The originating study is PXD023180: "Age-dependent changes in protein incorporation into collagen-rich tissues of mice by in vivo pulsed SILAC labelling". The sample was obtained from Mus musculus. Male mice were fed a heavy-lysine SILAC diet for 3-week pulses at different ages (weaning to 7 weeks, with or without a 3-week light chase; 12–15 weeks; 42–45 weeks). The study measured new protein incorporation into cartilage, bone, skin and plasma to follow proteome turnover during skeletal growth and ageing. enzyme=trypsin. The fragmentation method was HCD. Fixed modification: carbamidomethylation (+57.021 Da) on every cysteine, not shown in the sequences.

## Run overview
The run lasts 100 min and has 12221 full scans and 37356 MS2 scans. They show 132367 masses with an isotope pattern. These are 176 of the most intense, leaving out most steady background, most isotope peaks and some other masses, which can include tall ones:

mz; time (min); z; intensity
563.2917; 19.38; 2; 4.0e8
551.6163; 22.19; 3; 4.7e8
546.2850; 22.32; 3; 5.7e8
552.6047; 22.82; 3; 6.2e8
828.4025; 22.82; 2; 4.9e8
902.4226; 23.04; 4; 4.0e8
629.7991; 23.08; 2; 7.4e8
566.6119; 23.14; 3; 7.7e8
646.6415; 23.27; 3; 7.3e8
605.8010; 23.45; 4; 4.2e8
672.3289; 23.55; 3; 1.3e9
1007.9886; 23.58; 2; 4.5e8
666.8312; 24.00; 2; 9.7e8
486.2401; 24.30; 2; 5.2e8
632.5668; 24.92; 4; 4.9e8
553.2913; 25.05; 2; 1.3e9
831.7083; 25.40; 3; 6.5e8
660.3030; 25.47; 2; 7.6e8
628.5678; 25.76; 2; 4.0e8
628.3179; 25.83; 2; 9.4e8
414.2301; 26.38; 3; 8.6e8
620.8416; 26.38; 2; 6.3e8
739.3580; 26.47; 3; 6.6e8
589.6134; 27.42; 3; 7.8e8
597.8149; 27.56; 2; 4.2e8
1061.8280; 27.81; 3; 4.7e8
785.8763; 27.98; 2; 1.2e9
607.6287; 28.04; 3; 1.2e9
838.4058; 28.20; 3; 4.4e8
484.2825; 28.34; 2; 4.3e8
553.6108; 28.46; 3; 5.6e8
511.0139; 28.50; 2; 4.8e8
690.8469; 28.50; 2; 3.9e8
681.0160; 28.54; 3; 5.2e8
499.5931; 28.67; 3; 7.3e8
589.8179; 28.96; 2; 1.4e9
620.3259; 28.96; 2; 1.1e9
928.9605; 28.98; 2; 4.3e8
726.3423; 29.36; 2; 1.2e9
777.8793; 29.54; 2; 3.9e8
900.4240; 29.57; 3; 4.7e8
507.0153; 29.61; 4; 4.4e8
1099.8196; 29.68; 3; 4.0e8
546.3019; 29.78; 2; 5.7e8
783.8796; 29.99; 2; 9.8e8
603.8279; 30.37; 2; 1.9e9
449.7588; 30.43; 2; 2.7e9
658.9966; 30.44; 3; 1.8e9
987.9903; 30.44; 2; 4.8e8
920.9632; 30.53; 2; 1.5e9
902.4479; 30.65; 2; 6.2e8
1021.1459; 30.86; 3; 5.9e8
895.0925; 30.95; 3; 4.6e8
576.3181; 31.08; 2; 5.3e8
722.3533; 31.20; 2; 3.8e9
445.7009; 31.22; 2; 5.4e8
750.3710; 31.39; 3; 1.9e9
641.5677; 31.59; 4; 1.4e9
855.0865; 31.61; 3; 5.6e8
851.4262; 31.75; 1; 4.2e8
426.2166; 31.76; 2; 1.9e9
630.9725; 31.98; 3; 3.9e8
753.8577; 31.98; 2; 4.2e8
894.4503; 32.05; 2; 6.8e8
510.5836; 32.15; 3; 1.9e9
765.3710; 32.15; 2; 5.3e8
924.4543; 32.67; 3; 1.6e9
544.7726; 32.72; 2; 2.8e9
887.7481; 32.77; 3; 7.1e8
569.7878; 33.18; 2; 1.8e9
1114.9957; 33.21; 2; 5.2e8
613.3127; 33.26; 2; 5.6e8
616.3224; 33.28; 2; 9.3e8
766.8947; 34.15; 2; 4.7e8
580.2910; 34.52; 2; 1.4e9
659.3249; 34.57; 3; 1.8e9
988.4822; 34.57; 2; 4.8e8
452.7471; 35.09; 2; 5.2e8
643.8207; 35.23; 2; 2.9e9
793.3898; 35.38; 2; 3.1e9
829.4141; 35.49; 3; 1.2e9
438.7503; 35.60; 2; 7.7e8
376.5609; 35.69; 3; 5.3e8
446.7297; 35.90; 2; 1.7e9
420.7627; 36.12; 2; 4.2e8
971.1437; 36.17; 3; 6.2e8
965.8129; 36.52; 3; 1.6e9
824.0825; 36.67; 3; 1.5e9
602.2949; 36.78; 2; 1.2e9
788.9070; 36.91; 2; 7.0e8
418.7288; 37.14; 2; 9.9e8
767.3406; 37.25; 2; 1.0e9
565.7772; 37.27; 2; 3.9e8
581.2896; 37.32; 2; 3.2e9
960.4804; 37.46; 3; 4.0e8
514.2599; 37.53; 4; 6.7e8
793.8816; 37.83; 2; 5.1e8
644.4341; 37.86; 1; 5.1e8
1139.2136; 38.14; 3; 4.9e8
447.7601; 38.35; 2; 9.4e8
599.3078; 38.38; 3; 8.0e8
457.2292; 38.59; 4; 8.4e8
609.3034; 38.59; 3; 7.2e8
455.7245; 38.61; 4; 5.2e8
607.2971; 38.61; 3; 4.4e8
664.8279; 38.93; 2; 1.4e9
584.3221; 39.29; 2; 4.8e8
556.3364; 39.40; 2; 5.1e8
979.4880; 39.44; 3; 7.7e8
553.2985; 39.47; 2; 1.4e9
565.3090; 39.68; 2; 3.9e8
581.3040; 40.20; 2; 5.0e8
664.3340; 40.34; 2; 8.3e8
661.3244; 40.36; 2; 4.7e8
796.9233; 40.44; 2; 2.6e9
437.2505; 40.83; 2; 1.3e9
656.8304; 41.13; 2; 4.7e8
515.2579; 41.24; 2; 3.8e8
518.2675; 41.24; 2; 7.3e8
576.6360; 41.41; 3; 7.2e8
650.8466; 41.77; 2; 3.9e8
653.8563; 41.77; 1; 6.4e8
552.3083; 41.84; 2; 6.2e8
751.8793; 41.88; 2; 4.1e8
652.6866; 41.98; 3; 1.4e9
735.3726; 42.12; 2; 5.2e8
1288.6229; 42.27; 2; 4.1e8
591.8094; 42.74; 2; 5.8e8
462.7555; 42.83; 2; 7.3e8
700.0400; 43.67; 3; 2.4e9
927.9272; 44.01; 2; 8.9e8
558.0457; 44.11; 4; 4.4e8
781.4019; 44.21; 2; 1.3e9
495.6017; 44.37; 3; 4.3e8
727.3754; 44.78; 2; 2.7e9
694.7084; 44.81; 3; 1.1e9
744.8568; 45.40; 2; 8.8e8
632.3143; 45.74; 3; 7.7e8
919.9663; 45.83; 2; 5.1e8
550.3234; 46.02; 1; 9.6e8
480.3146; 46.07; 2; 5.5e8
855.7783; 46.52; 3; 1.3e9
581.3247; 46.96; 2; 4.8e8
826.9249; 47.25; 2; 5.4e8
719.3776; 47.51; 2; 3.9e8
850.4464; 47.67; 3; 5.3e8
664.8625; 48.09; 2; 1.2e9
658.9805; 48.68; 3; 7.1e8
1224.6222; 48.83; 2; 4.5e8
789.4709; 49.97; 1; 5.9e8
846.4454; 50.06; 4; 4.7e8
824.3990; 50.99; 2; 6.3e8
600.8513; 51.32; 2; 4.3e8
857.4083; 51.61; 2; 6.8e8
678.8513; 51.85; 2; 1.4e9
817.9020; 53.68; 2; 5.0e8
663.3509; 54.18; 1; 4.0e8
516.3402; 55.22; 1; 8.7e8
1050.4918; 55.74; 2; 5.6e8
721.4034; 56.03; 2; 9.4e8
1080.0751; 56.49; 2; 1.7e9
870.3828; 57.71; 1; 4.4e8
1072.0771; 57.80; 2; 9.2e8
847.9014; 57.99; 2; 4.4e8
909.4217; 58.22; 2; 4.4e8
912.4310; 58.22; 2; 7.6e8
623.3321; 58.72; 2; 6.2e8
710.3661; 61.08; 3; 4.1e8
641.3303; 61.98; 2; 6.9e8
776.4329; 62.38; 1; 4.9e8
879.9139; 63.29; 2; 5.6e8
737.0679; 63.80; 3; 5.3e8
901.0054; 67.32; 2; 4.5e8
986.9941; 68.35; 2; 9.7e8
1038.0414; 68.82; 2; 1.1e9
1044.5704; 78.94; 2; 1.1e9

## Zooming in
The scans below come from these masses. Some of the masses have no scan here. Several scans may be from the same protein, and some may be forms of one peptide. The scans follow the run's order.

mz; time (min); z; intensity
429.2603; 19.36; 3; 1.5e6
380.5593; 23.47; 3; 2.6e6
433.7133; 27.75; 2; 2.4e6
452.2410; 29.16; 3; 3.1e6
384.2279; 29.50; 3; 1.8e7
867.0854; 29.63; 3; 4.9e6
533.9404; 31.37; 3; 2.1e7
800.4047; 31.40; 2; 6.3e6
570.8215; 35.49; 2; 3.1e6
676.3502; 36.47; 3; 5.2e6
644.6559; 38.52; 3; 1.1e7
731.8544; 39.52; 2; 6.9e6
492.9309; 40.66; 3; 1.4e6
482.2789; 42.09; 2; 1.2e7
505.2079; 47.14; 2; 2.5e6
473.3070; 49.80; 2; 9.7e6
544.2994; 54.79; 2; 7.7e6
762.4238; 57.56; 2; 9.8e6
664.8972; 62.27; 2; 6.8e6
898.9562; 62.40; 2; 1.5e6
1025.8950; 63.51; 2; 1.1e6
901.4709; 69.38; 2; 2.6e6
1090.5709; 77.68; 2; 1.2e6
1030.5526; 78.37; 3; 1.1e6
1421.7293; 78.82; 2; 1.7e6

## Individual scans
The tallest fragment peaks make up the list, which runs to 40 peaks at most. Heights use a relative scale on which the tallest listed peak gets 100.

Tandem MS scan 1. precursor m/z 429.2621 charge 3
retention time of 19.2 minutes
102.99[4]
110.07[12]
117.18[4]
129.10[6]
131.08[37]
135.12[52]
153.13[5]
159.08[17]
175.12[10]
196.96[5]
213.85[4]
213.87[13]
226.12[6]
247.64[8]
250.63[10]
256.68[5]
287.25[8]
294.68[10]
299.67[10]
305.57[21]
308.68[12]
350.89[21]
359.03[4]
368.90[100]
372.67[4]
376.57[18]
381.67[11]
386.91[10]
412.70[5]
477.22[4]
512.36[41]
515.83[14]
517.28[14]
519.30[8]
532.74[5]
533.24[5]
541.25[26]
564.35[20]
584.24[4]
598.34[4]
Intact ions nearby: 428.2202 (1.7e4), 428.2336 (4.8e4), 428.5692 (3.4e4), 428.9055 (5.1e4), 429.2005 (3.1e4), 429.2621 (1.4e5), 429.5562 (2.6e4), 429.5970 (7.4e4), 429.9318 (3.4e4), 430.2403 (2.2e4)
Proposed sequence: SAPGGGNK(+6)VPQK(+6)K(+6) - 0.80
Fragment matches: y1-H2O = 135.12; y4 = 512.36; a2 = 131.08; y11++ = 564.35; y11+++ = 376.57; b2 = 159.08; int. PGGGNK(+6) = 517.28; y10++ = 515.83; y2 = 287.25; int. APG = 226.12; y4++ = 256.68; y1 = 153.13

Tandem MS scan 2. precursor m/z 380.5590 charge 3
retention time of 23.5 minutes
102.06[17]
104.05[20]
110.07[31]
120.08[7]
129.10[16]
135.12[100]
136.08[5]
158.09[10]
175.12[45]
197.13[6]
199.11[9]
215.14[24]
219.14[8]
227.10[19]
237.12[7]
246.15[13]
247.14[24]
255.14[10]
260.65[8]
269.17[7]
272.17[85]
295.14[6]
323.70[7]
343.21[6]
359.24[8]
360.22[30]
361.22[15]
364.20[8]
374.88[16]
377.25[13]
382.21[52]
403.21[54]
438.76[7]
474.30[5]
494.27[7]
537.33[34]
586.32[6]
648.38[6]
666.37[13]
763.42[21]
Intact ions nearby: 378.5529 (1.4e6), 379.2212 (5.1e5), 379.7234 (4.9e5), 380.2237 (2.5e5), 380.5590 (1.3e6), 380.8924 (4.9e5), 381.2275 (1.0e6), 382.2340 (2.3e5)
Proposed sequence: unassigned

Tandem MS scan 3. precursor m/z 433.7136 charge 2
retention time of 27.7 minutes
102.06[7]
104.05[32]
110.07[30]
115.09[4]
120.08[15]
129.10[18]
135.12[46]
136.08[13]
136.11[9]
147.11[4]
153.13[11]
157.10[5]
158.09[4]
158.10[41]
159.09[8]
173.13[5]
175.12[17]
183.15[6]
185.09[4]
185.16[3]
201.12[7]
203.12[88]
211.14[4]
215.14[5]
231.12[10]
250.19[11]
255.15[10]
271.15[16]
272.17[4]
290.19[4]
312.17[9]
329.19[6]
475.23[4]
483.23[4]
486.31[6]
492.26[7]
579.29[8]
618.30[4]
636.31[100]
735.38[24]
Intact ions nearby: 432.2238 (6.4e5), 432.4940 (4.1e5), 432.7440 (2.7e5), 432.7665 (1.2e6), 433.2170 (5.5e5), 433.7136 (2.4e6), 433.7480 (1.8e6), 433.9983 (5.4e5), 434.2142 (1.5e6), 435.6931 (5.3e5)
Proposed sequence: MVGSYGPR - 0.99
Fragment matches: y6 = 636.31; a2 = 203.12; Imm-M = 104.05; y7 = 735.38; int. VG-CO = 129.10; y1 = 175.12; Imm-Y = 136.08; y2-NH3 = 255.15; b2 = 231.12; y3-NH3 = 312.17; y5 = 579.29; y4 = 492.26; y3 = 329.19; int. VG = 157.10; y6-H2O = 618.30; y2 = 272.17; y4-NH3 = 475.23; y1-NH3 = 158.09

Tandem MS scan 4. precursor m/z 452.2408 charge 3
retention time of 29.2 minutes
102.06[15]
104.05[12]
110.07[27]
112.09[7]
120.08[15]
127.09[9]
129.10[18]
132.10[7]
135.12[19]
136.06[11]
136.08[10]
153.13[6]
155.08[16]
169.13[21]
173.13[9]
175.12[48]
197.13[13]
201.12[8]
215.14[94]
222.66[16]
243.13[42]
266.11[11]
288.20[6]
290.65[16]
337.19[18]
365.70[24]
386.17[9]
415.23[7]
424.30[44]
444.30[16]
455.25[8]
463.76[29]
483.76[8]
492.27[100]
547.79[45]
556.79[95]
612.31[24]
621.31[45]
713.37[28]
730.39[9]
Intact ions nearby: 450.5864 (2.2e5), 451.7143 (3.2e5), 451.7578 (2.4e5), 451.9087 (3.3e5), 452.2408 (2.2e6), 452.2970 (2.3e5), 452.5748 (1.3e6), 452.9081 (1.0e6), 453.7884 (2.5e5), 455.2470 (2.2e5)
Proposed sequence: LEEGPVGNDIRR - 0.99
Fragment matches: y9++ = 492.27; y10++ = 556.79; a2 = 215.14; y1 = 175.12; y10-H2O++ = 547.79; y11++ = 621.31; b2 = 243.13; y8++ = 463.76; y6-NH3 = 713.37; y6++ = 365.70; y11-H2O++ = 612.31; int. PV-CO = 169.13; y5++ = 337.19; y3 = 444.30; int. GP = 155.08; y3++ = 222.66; Imm-E = 102.06; int. PV = 197.13; int. GP-CO = 127.09; int. VGND = 386.17; y6 = 730.39; y8-NH3++ = 455.25; y9-NH3++ = 483.76; Imm-R-NH3 = 112.09; y7++ = 415.23

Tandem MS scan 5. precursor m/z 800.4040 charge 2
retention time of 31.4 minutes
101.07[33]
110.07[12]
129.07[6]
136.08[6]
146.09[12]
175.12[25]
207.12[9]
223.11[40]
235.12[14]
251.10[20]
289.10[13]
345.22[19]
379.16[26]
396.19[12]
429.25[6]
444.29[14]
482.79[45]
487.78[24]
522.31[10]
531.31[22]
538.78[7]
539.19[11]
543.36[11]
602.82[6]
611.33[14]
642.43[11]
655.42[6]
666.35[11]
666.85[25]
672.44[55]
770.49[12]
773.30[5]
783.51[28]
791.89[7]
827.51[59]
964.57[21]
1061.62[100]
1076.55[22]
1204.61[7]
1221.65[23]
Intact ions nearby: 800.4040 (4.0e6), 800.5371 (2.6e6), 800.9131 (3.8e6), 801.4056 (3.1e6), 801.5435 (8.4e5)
Proposed sequence: SYQCPHGQVVVAVR - 0.99
Fragment matches: y10 = 1061.62; y8 = 827.51; y9++ = 482.79; a2 = 223.11; Imm-Q = 101.07; b3 = 379.16; y1 = 175.12; y12-NH3++ = 666.85; y11 = 1221.65; y10++ = 531.31; y9 = 964.57; b2 = 251.10; y3 = 345.22; y11++ = 611.33; int. PH = 235.12; y4 = 444.29; int. QC = 289.10; y7 = 770.49; Imm-H = 110.07; y5 = 543.36; y6 = 642.43; b4 = 539.19; int. PH-CO = 207.12; precursor-NH3++ = 791.89; Imm-Y = 136.08; y11-NH3++ = 602.82; b6 = 773.30

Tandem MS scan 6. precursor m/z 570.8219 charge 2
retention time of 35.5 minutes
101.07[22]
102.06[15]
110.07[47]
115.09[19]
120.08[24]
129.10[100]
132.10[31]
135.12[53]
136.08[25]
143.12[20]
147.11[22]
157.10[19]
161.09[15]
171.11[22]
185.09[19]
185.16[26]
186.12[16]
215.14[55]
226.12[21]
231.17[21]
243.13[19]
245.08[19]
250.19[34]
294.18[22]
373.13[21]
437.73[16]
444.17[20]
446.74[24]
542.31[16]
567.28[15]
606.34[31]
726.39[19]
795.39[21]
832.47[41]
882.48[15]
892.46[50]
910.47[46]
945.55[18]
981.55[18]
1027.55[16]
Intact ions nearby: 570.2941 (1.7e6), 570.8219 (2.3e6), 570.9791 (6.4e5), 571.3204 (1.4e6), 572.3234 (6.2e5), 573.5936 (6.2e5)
Proposed sequence: LGTNRPSPSVL - 0.99
Fragment matches: b9-H2O = 892.46; b9 = 910.47; y1 = 132.10; b9-H2O++ = 446.74; b2 = 171.11; y2 = 231.17; a2 = 143.12; b7 = 726.39; b5 = 542.31; y10 = 1027.55; a9 = 882.48

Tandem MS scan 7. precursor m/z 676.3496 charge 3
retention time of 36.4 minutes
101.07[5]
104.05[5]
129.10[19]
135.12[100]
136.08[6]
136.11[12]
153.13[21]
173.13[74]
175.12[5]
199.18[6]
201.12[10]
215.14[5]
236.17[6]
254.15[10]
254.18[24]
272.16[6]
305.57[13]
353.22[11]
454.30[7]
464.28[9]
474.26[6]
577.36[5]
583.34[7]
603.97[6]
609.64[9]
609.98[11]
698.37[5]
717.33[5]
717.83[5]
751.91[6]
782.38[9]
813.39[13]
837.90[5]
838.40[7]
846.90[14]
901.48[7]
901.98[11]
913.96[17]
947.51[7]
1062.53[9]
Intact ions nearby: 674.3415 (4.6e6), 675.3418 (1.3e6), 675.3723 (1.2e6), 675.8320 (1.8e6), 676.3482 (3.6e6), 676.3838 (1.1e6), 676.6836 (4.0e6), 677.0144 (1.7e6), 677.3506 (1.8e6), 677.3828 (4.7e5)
Proposed sequence: SLK(+6)ELQEMDK(+6)DDESLTK(+6) - 0.99
Fragment matches: y1-H2O = 135.12; a2 = 173.13; y2 = 254.18; y1 = 153.13; y15++ = 913.96; y14++ = 846.90; y7 = 813.39; y1-NH3 = 136.11; y15+++ 13C = 609.98; b6++ = 353.22; b2 = 201.12; y13++ = 782.38; b4 = 464.28; y15+++ = 609.64; y9 = 1062.53; y4 = 454.30; y5 = 583.34; y8 = 947.51; y14-NH3++ = 838.40; y2-H2O = 236.17; y8++ = 474.26; y12-NH3++ 13C = 717.83; y6 = 698.37; Imm-M = 104.05; y14-H2O++ = 837.90; y12-NH3++ = 717.33; b5 = 577.36; Imm-Q = 101.07; int. LT = 215.14

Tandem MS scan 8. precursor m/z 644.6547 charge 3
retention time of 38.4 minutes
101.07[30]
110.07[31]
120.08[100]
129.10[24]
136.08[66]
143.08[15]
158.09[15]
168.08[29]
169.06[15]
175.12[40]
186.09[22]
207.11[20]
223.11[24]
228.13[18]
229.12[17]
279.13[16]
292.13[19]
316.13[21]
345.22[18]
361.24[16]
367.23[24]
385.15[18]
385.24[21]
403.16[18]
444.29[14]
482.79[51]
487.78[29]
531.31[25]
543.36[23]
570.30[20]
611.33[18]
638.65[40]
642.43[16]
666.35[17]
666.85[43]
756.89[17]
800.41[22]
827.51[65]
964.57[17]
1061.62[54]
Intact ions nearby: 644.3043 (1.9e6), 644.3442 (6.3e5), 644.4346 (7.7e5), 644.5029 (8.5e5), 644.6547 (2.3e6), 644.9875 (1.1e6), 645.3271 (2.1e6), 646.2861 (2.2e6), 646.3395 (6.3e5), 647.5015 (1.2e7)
Against scan 5, the neutral mass is about 332.15 Da heavier. Recurring here: scan 5's y5, y6, y8, y9, y9++, y10, y10++ and y11++.
Proposed sequence: QGFSYQCPHGQVVVAVR - 0.99
Fragment matches: Imm-F = 120.08; Imm-Y = 136.08; y8 = 827.51; y10 = 1061.62; y9++ = 482.79; y12-NH3++ = 666.85; y1 = 175.12; precursor-H2O+++ = 638.65; Imm-H = 110.07; a1 = 101.07; b2-H2O = 168.08; y10++ = 531.31; y5 = 543.36; y14++ = 800.41; b2 = 186.09; b3-NH3 = 316.13; int. YQ = 292.13; y3 = 345.22; b4-NH3 = 403.16; int. QV = 228.13; y11++ = 611.33; y13++ = 756.89; y9 = 964.57; y6 = 642.43; a2 = 158.09; b2-NH3 = 169.06; y4 = 444.29

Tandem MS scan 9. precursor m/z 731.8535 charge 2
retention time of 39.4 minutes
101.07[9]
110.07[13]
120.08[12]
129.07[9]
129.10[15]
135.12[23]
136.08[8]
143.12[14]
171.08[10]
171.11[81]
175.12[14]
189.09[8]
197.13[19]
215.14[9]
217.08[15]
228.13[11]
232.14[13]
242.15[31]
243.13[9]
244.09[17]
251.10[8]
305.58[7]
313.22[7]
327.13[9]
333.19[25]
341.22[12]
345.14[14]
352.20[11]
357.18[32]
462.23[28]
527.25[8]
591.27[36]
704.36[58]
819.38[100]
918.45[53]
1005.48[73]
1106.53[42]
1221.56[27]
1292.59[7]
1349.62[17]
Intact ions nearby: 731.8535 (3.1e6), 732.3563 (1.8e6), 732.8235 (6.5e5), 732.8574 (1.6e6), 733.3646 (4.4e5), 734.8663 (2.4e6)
Proposed sequence: LGADTSVDLEETGR - 0.99
Fragment matches: y7 = 819.38; b2 = 171.11; y9 = 1005.48; y6 = 704.36; y8 = 918.45; y10 = 1106.53; y5 = 591.27; b4 = 357.18; b3 = 242.15; y4 = 462.23; y11 = 1221.56; y3 = 333.19; y13 = 1349.62; int. GAD = 244.09; int. DT = 217.08; y1 = 175.12; int. GADT = 345.14; a2 = 143.12; y2 = 232.14; int. TS-H2O = 171.08; int. GA-CO = 101.07; int. LE = 243.13; int. GA = 129.07; int. LE-CO = 215.14; int. TS = 189.09; b6-H2O = 527.25; y12 = 1292.59

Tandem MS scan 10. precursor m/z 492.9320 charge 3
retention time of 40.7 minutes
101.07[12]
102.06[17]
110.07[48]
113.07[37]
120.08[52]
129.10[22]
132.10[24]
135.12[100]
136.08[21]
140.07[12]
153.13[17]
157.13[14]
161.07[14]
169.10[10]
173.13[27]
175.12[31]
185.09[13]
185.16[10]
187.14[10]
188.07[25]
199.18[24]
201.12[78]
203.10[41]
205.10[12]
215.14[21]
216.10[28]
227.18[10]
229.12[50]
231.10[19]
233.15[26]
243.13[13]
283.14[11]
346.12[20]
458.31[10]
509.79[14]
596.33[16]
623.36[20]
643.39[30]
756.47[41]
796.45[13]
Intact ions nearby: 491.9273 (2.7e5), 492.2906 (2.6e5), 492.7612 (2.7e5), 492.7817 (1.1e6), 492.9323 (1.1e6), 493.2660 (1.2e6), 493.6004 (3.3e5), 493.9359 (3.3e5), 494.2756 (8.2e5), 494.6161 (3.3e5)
Proposed sequence: TEDLPANLGYHLK(+6) - 0.70
Fragment matches: y1-H2O = 135.12; Imm-H = 110.07; a2 = 203.10; Imm-Y = 136.08; b3 = 346.12; y5 = 623.36; b2 = 231.10; Imm-E = 102.06; y1 = 153.13; y9++ = 509.79

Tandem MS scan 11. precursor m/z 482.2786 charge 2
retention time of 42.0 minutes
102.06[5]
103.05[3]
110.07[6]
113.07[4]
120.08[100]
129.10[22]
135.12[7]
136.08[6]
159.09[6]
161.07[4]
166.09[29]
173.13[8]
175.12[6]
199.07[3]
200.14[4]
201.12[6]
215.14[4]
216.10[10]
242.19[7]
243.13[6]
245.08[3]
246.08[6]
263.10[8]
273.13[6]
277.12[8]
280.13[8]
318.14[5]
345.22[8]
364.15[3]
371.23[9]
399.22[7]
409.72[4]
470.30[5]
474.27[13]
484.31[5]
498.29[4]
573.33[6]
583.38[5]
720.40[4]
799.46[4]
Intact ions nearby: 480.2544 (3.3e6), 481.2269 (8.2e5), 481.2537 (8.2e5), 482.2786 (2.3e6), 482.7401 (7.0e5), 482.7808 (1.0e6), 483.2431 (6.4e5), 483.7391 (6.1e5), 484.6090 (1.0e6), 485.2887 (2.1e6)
Proposed sequence: LKEIVTNF - 0.99
Fragment matches: Imm-F = 120.08; y1 = 166.09; int. TN = 216.10; b3 = 371.23; int. VT-CO = 173.13; y2-NH3 = 263.10; y2 = 280.13; b2 = 242.19; int. VT = 201.12; int. EI = 243.13; b5 = 583.38; b4 = 484.31; Imm-E = 102.06; int. KEIV = 470.30; int. EI-CO = 215.14; y3-NH3 = 364.15

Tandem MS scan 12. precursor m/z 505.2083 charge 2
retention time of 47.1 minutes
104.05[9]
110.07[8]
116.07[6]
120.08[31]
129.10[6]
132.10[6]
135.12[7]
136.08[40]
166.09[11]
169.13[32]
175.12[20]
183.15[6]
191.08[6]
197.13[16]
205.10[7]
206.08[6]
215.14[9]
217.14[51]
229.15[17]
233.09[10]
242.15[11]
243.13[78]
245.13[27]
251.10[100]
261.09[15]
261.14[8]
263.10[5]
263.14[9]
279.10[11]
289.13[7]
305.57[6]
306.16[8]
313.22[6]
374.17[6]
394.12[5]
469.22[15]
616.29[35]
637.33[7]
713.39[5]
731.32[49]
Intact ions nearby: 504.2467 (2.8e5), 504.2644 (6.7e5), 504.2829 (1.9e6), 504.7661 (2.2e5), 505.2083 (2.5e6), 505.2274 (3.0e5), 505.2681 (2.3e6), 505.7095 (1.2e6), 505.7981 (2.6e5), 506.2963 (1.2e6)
Proposed sequence: DYDFYMR - 0.99
Fragment matches: a2 = 251.10; y5 = 731.32; Imm-Y = 136.08; y4 = 616.29; Imm-F = 120.08; y1 = 175.12; b2-H2O = 261.09; y3 = 469.22; b2 = 279.10; Imm-M = 104.05; y2 = 306.16; y2-NH3 = 289.13; int. DF = 263.10; b3 = 394.12

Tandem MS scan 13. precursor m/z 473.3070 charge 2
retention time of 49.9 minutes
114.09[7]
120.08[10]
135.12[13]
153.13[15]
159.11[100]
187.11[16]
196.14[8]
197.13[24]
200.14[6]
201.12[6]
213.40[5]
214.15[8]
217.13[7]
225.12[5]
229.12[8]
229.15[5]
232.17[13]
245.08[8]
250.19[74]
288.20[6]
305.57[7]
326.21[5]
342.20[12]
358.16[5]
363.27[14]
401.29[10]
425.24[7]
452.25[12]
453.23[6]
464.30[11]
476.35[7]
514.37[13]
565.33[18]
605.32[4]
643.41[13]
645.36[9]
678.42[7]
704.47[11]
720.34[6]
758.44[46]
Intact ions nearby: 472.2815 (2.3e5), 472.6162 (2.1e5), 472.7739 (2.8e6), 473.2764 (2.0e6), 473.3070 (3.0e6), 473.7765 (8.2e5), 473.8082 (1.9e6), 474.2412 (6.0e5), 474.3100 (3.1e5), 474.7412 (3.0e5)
Proposed sequence: QLDLLLPK(+6) - 0.99
Fragment matches: y2 = 250.19; b5-H2O = 565.33; y1 = 153.13; y3 = 363.27; y1-H2O = 135.12; y2-H2O = 232.17; int. LDL = 342.20; b4-H2O = 452.25; y6 = 704.47; precursor-H2O++ = 464.30; a2 = 214.15; y4 = 476.35; b6-H2O = 678.42; b4-NH3 = 453.23; b2-NH3 = 225.12

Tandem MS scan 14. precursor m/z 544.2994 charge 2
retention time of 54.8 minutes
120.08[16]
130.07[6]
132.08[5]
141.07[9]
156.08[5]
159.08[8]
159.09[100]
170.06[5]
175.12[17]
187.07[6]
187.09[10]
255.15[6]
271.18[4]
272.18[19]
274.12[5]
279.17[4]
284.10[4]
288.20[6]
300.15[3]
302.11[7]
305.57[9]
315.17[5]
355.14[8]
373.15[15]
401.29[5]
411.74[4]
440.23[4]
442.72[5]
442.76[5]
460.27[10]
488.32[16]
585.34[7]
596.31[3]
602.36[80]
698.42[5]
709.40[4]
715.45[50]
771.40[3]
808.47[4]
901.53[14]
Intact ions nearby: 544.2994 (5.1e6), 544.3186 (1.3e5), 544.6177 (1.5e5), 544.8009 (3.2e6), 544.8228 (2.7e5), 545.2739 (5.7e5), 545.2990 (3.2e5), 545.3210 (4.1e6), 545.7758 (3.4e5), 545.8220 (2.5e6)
Proposed sequence: ADWINSIIR - 0.99
Fragment matches: Imm-W = 159.09; y5 = 602.36; y6 = 715.45; y1 = 175.12; y4 = 488.32; b3 = 373.15; y7 = 901.53; a2 = 159.08; b3-H2O = 355.14; int. DW = 302.11; y5-NH3 = 585.34; y2 = 288.20; b2 = 187.07; int. DW-CO = 274.12; int. INS = 315.17; y6-NH3 = 698.42; y7-NH3++ = 442.76; y3 = 401.29; y2-NH3 = 271.18

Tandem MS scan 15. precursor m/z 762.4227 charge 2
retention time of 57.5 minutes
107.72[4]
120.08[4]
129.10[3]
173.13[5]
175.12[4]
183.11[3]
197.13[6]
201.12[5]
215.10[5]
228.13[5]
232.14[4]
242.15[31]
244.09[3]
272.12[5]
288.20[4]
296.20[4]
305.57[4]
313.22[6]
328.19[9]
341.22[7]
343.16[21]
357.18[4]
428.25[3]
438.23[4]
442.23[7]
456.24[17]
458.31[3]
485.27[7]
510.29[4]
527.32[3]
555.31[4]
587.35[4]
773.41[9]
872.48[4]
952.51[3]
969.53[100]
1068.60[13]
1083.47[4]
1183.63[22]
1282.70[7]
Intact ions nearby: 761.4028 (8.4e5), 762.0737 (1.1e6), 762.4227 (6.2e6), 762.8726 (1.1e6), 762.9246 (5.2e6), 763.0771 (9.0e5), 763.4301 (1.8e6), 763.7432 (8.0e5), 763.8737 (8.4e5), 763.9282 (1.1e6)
Proposed sequence: GAIVDVPVGEELLGR - 0.99
Fragment matches: y9 = 969.53; b3 = 242.15; y11 = 1183.63; b5 = 456.24; y10 = 1068.60; y7 = 773.41; int. IVD = 328.19; y9++ = 485.27; b4 = 341.22; y12 = 1282.70; a4 = 313.22; int. VP = 197.13; int. VD = 215.10; int. VPV = 296.20; y8 = 872.48; y2 = 232.14; y5 = 587.35; b5-H2O = 438.23; b6 = 555.31; y1 = 175.12; a5 = 428.25; a6 = 527.32; y9-NH3 = 952.51; y4 = 458.31

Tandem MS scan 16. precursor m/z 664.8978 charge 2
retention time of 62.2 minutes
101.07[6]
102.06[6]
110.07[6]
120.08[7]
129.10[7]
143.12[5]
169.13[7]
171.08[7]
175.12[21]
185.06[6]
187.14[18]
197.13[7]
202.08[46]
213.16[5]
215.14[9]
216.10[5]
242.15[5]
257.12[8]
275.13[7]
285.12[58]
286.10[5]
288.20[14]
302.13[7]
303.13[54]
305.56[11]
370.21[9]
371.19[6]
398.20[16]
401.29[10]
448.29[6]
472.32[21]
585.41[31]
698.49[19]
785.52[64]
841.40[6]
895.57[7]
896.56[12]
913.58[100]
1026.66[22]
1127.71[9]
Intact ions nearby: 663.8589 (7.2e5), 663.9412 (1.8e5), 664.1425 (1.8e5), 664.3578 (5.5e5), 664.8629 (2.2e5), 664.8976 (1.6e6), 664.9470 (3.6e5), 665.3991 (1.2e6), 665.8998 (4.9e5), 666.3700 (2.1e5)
Proposed sequence: SNTIQSIIAIIR - 0.99
Fragment matches: y8 = 913.58; y7 = 785.52; b3-H2O = 285.12; b3 = 303.13; b2 = 202.08; y5 = 585.41; y9 = 1026.66; y4 = 472.32; y1 = 175.12; y6 = 698.49; int. TI-CO = 187.14; b4-H2O = 398.20; y2 = 288.20; y8-NH3 = 896.56; y3 = 401.29; y10 = 1127.71; int. TI = 215.14; a3 = 275.13; y8-H2O = 895.57; int. TI-H2O = 197.13; y8-H2O++ = 448.29; b2-NH3 = 185.06; Imm-Q = 101.07; int. IQ = 242.15; b3-NH3 = 286.10; int. NT = 216.10

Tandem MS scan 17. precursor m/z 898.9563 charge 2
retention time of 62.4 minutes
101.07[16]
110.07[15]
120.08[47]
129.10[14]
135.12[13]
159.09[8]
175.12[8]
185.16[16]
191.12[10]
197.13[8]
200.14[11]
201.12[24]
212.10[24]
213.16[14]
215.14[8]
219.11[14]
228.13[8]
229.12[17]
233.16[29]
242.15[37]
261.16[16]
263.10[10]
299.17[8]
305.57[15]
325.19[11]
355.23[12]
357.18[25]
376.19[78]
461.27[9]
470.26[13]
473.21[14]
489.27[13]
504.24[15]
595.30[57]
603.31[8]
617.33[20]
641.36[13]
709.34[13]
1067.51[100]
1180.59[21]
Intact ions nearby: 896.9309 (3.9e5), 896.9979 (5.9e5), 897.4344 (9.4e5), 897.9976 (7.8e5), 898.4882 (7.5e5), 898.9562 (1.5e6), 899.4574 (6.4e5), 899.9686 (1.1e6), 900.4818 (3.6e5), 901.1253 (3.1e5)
Proposed sequence: IFDLQLPNFNPSEEK(+6) - 0.90
Fragment matches: y9 = 1067.51; b3 = 376.19; y5 = 595.30; Imm-F = 120.08; int. LQ = 242.15; a2 = 233.16; int. DLQ = 357.18; int. PN = 212.10; int. DL-CO = 201.12; y10 = 1180.59; b5 = 617.33; int. DL = 229.12; Imm-Q = 101.07; b2 = 261.16; int. FDLQ = 504.24; int. PNFN = 473.21; y1-H2O = 135.12; b4 = 489.27; y6 = 709.34; int. DLQL = 470.26; int. LQL = 355.23; int. LPN = 325.19; int. FD = 263.10; a4 = 461.27

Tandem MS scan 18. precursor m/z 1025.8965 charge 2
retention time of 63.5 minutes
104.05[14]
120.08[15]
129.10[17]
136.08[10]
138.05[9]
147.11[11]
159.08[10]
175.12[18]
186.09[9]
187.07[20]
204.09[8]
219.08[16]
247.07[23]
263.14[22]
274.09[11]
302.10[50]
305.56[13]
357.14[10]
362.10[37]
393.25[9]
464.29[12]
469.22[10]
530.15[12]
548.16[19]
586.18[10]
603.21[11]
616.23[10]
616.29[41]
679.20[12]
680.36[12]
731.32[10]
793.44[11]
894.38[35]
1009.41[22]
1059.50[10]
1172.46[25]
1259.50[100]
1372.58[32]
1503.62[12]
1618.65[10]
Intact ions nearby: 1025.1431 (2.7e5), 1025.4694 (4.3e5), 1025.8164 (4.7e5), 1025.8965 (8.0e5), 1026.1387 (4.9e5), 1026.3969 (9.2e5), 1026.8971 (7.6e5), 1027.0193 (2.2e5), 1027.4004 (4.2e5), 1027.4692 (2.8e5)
Relative to scan 12, the neutral mass is about 1041.38 Da heavier. The peaks in common include that scan's y1, y3, y4 and y5.
Proposed sequence: GEDMDMISYDYDFYMR - 0.99
Fragment matches: y9 = 1259.50; b3 = 302.10; y4 = 616.29; int. DMD = 362.10; y6 = 894.38; y10 = 1372.58; y8 = 1172.46; int. DM = 247.07; y7 = 1009.41; b2 = 187.07; b5 = 548.16; y1 = 175.12; int. DM-CO = 219.08; Imm-F = 120.08; Imm-M = 104.05; y11 = 1503.62; b6 = 679.20; b5-H2O = 530.15; y3 = 469.22; Imm-Y = 136.08; y5 = 731.32; a2 = 159.08; y12 = 1618.65

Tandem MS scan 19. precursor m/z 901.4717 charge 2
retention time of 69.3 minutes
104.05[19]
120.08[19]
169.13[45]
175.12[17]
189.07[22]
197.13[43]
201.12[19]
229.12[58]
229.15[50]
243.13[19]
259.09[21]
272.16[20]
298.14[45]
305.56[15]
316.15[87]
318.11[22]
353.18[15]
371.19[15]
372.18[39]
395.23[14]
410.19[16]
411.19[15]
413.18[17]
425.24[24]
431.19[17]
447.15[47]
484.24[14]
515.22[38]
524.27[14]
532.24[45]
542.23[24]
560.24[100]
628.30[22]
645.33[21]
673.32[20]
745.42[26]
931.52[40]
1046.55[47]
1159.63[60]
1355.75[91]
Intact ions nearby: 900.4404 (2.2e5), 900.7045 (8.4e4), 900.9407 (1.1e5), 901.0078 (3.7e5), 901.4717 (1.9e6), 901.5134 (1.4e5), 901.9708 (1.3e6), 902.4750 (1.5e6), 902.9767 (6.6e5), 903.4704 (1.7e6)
Proposed sequence: LDSMPVLDSVLNETLR - 0.99
Fragment matches: y12 = 1355.75; b3 = 316.15; y10 = 1159.63; b2 = 229.12; y9 = 1046.55; b3-H2O = 298.14; y8 = 931.52; y6 = 745.42; int. PVLD = 425.24; Imm-M = 104.05; a2 = 201.12; y1 = 175.12

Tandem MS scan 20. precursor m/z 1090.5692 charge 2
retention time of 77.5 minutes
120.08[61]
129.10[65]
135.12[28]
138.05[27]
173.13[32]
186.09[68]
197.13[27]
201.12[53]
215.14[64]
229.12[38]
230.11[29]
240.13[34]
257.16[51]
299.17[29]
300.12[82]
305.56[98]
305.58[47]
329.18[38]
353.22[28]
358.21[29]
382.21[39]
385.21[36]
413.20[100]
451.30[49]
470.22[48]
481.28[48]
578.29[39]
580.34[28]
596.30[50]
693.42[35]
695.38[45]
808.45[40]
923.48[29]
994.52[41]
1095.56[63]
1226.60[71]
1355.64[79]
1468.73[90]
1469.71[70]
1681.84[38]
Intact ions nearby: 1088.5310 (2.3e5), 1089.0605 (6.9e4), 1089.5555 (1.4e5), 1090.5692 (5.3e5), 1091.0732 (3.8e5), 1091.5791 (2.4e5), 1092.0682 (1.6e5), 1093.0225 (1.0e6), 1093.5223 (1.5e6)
Proposed sequence: GAGVTLNVLEMTADDLENALK(+6) - 0.99
Fragment matches: y13 = 1468.73; y12 = 1355.64; y11 = 1226.60; b3 = 186.09; int. TL = 215.14; y10 = 1095.56; int. VT = 201.12; b7-NH3 = 596.30; y4 = 451.30; b6-H2O = 481.28; b8-NH3 = 695.38; y9 = 994.52; y7 = 808.45; int. TLN = 329.18; y15 = 1681.84; int. DL = 229.12; y6 = 693.42; int. VT-CO = 173.13; int. NAL = 299.17; y8 = 923.48; y5 = 580.34; y1-H2O = 135.12; int. TL-H2O = 197.13

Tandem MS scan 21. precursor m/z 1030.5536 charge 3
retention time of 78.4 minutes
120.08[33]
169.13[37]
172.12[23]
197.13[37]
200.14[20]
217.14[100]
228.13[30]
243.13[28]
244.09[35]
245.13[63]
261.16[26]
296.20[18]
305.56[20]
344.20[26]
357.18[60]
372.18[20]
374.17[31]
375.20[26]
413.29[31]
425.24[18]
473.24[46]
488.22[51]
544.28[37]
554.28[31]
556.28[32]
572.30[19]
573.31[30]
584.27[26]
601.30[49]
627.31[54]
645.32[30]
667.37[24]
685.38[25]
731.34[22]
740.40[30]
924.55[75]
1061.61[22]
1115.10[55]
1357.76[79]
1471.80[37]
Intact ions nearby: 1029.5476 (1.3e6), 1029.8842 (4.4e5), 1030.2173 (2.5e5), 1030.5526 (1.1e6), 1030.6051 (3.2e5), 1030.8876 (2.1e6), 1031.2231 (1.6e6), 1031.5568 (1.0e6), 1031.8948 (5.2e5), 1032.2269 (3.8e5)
Proposed sequence: MLENIFLPVFEATINPQAHPDLSVFLK(+6) - 0.90
Fragment matches: a2 = 217.14; y12 = 1357.76; y8 = 924.55; b2 = 245.13; int. LEN = 357.18; y20++ = 1115.10; b4 = 488.22; b5 = 601.30; int. PVFE = 473.24; y13 = 1471.80; int. PVFEA = 544.28; int. PV = 197.13; int. PV-CO = 169.13; int. EN = 244.09; Imm-F = 120.08; y3 = 413.29; b3 = 374.17; int. PVFEAT = 645.32; a5 = 573.31; int. NI = 228.13; int. LE = 243.13; b5-NH3 = 584.27; int. PVF = 344.20; int. IF = 261.16; int. NIF = 375.20; b6-NH3 = 731.34; y9 = 1061.61; int. NI-CO = 200.14

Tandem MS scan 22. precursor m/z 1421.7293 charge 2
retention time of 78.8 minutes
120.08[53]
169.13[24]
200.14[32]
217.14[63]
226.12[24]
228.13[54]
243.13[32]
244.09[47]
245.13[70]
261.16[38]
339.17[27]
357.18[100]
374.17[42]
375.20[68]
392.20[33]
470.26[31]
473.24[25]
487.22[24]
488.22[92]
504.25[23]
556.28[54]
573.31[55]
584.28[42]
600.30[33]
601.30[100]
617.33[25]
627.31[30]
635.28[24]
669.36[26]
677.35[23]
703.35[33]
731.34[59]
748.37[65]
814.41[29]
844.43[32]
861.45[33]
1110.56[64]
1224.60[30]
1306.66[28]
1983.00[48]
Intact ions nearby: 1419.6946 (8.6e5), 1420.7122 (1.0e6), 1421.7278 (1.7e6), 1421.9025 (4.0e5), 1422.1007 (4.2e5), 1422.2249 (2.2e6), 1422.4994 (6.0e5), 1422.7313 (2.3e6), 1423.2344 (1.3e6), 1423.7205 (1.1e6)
Against scan 21, this peptide measures about 247.19 Da lighter. The peaks in common include scan 21's b2, b3, b4 and b5. Moved by the same mass: scan 21's y8 to 677.35 (y6 here), y9 to 814.41 (y7 here), y12 to 1110.56 (y10 here), y13 to 1224.60 (y11 here).
Proposed sequence: MLENIFLPVFEATINPQAHPDLSVF - 0.90
Fragment matches: int. LEN = 357.18; b5 = 601.30; b4 = 488.22; b2 = 245.13; int. NIF = 375.20; b6 = 748.37; y10 = 1110.56; a2 = 217.14; b6-NH3 = 731.34; a5 = 573.31; int. NI = 228.13; Imm-F = 120.08; int. EN = 244.09; b5-NH3 = 584.28; b3 = 374.17; int. IF = 261.16; b7 = 861.45; int. LE = 243.13; int. NI-CO = 200.14; b7-NH3 = 844.43; int. LENI = 470.26; y11 = 1224.60; y7 = 814.41; int. LEN-H2O = 339.17; int. PVFE = 473.24; int. PQ = 226.12; int. ENIF = 504.25; y6 = 677.35

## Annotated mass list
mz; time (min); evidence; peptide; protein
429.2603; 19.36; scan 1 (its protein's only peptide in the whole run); SAPGGGNK(+6)VPQK(+6)K(+6) (uncertain); Npm1, if the peptide is right (rests on one peptide)
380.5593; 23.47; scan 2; unknown; -
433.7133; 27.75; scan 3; MVGSYGPR; Arhgdib (or a close relative)
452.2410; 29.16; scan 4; LEEGPVGNDIRR; Ampd1
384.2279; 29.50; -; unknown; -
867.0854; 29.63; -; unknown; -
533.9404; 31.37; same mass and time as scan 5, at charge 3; SYQCPHGQVVVAVR; Dpt
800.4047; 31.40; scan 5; SYQCPHGQVVVAVR; Dpt
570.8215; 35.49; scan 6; LGTNRPSPSVL; Elane
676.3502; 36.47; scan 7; SLK(+6)ELQEMDK(+6)DDESLTK(+6); Arhgdib
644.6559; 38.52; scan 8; QGFSYQCPHGQVVVAVR; Dpt
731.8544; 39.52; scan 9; LGADTSVDLEETGR; Atp5f1a
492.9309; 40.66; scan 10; TEDLPANLGYHLK(+6) (uncertain); Ampd1, if the peptide is right
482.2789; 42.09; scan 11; LKEIVTNF; Atp5f1a
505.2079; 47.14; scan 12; DYDFYMR; Dpt
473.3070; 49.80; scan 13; QLDLLLPK(+6); Ptgis
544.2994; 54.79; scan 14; ADWINSIIR; Elane
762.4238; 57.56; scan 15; GAIVDVPVGEELLGR; Atp5f1a
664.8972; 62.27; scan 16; SNTIQSIIAIIR; Gnai3 (or a close relative)
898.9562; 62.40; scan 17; IFDLQLPNFNPSEEK(+6); Ptgis
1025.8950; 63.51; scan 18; GEDMDMISYDYDFYMR; Dpt
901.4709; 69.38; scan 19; LDSMPVLDSVLNETLR; Ptgis
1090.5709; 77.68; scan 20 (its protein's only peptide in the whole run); GAGVTLNVLEMTADDLENALK(+6); Ugt1a7 (or a close relative) (rests on one peptide)
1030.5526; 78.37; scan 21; MLENIFLPVFEATINPQAHPDLSVFLK(+6); Ampd1
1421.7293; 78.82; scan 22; MLENIFLPVFEATINPQAHPDLSVF; Ampd1

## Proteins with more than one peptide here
- Scans 3 and 7: 2 peptides of Rho GDP-dissociation inhibitor 2 (Arhgdib, Q61599). These scans cover residues 30-46 and 141-148 of its 200 residues. 1 of the peptides could also come from a close relative.
- Scans 4, 21 and 22: 3 peptides of AMP deaminase 1 (Ampd1, Q3V1D3). These scans cover residues 476-502 and 704-715 of its 745 residues. Scan 10 may belong here too.
- Scans 5, 8, 12 and 18: 4 peptides of Dermatopontin (Dpt, Q9QZZ6). These scans cover residues 44-60 and 154-169 of its 201 residues.
- Scans 6 and 14: 2 peptides of Neutrophil elastase (Elane, Q3UP87). These scans cover residues 158-168 and 239-247 of its 265 residues.
- Scans 9, 11 and 15: 3 peptides of ATP synthase F(1) complex subunit alpha, mitochondrial (Atp5f1a, Q03265). These scans cover residues 60-73, 135-149 and 540-547 of its 553 residues.
- Scans 13, 17 and 19: 3 peptides of Prostacyclin synthase (Ptgis, O35074). These scans cover residues 108-122, 210-217 and 336-351 of its 501 residues.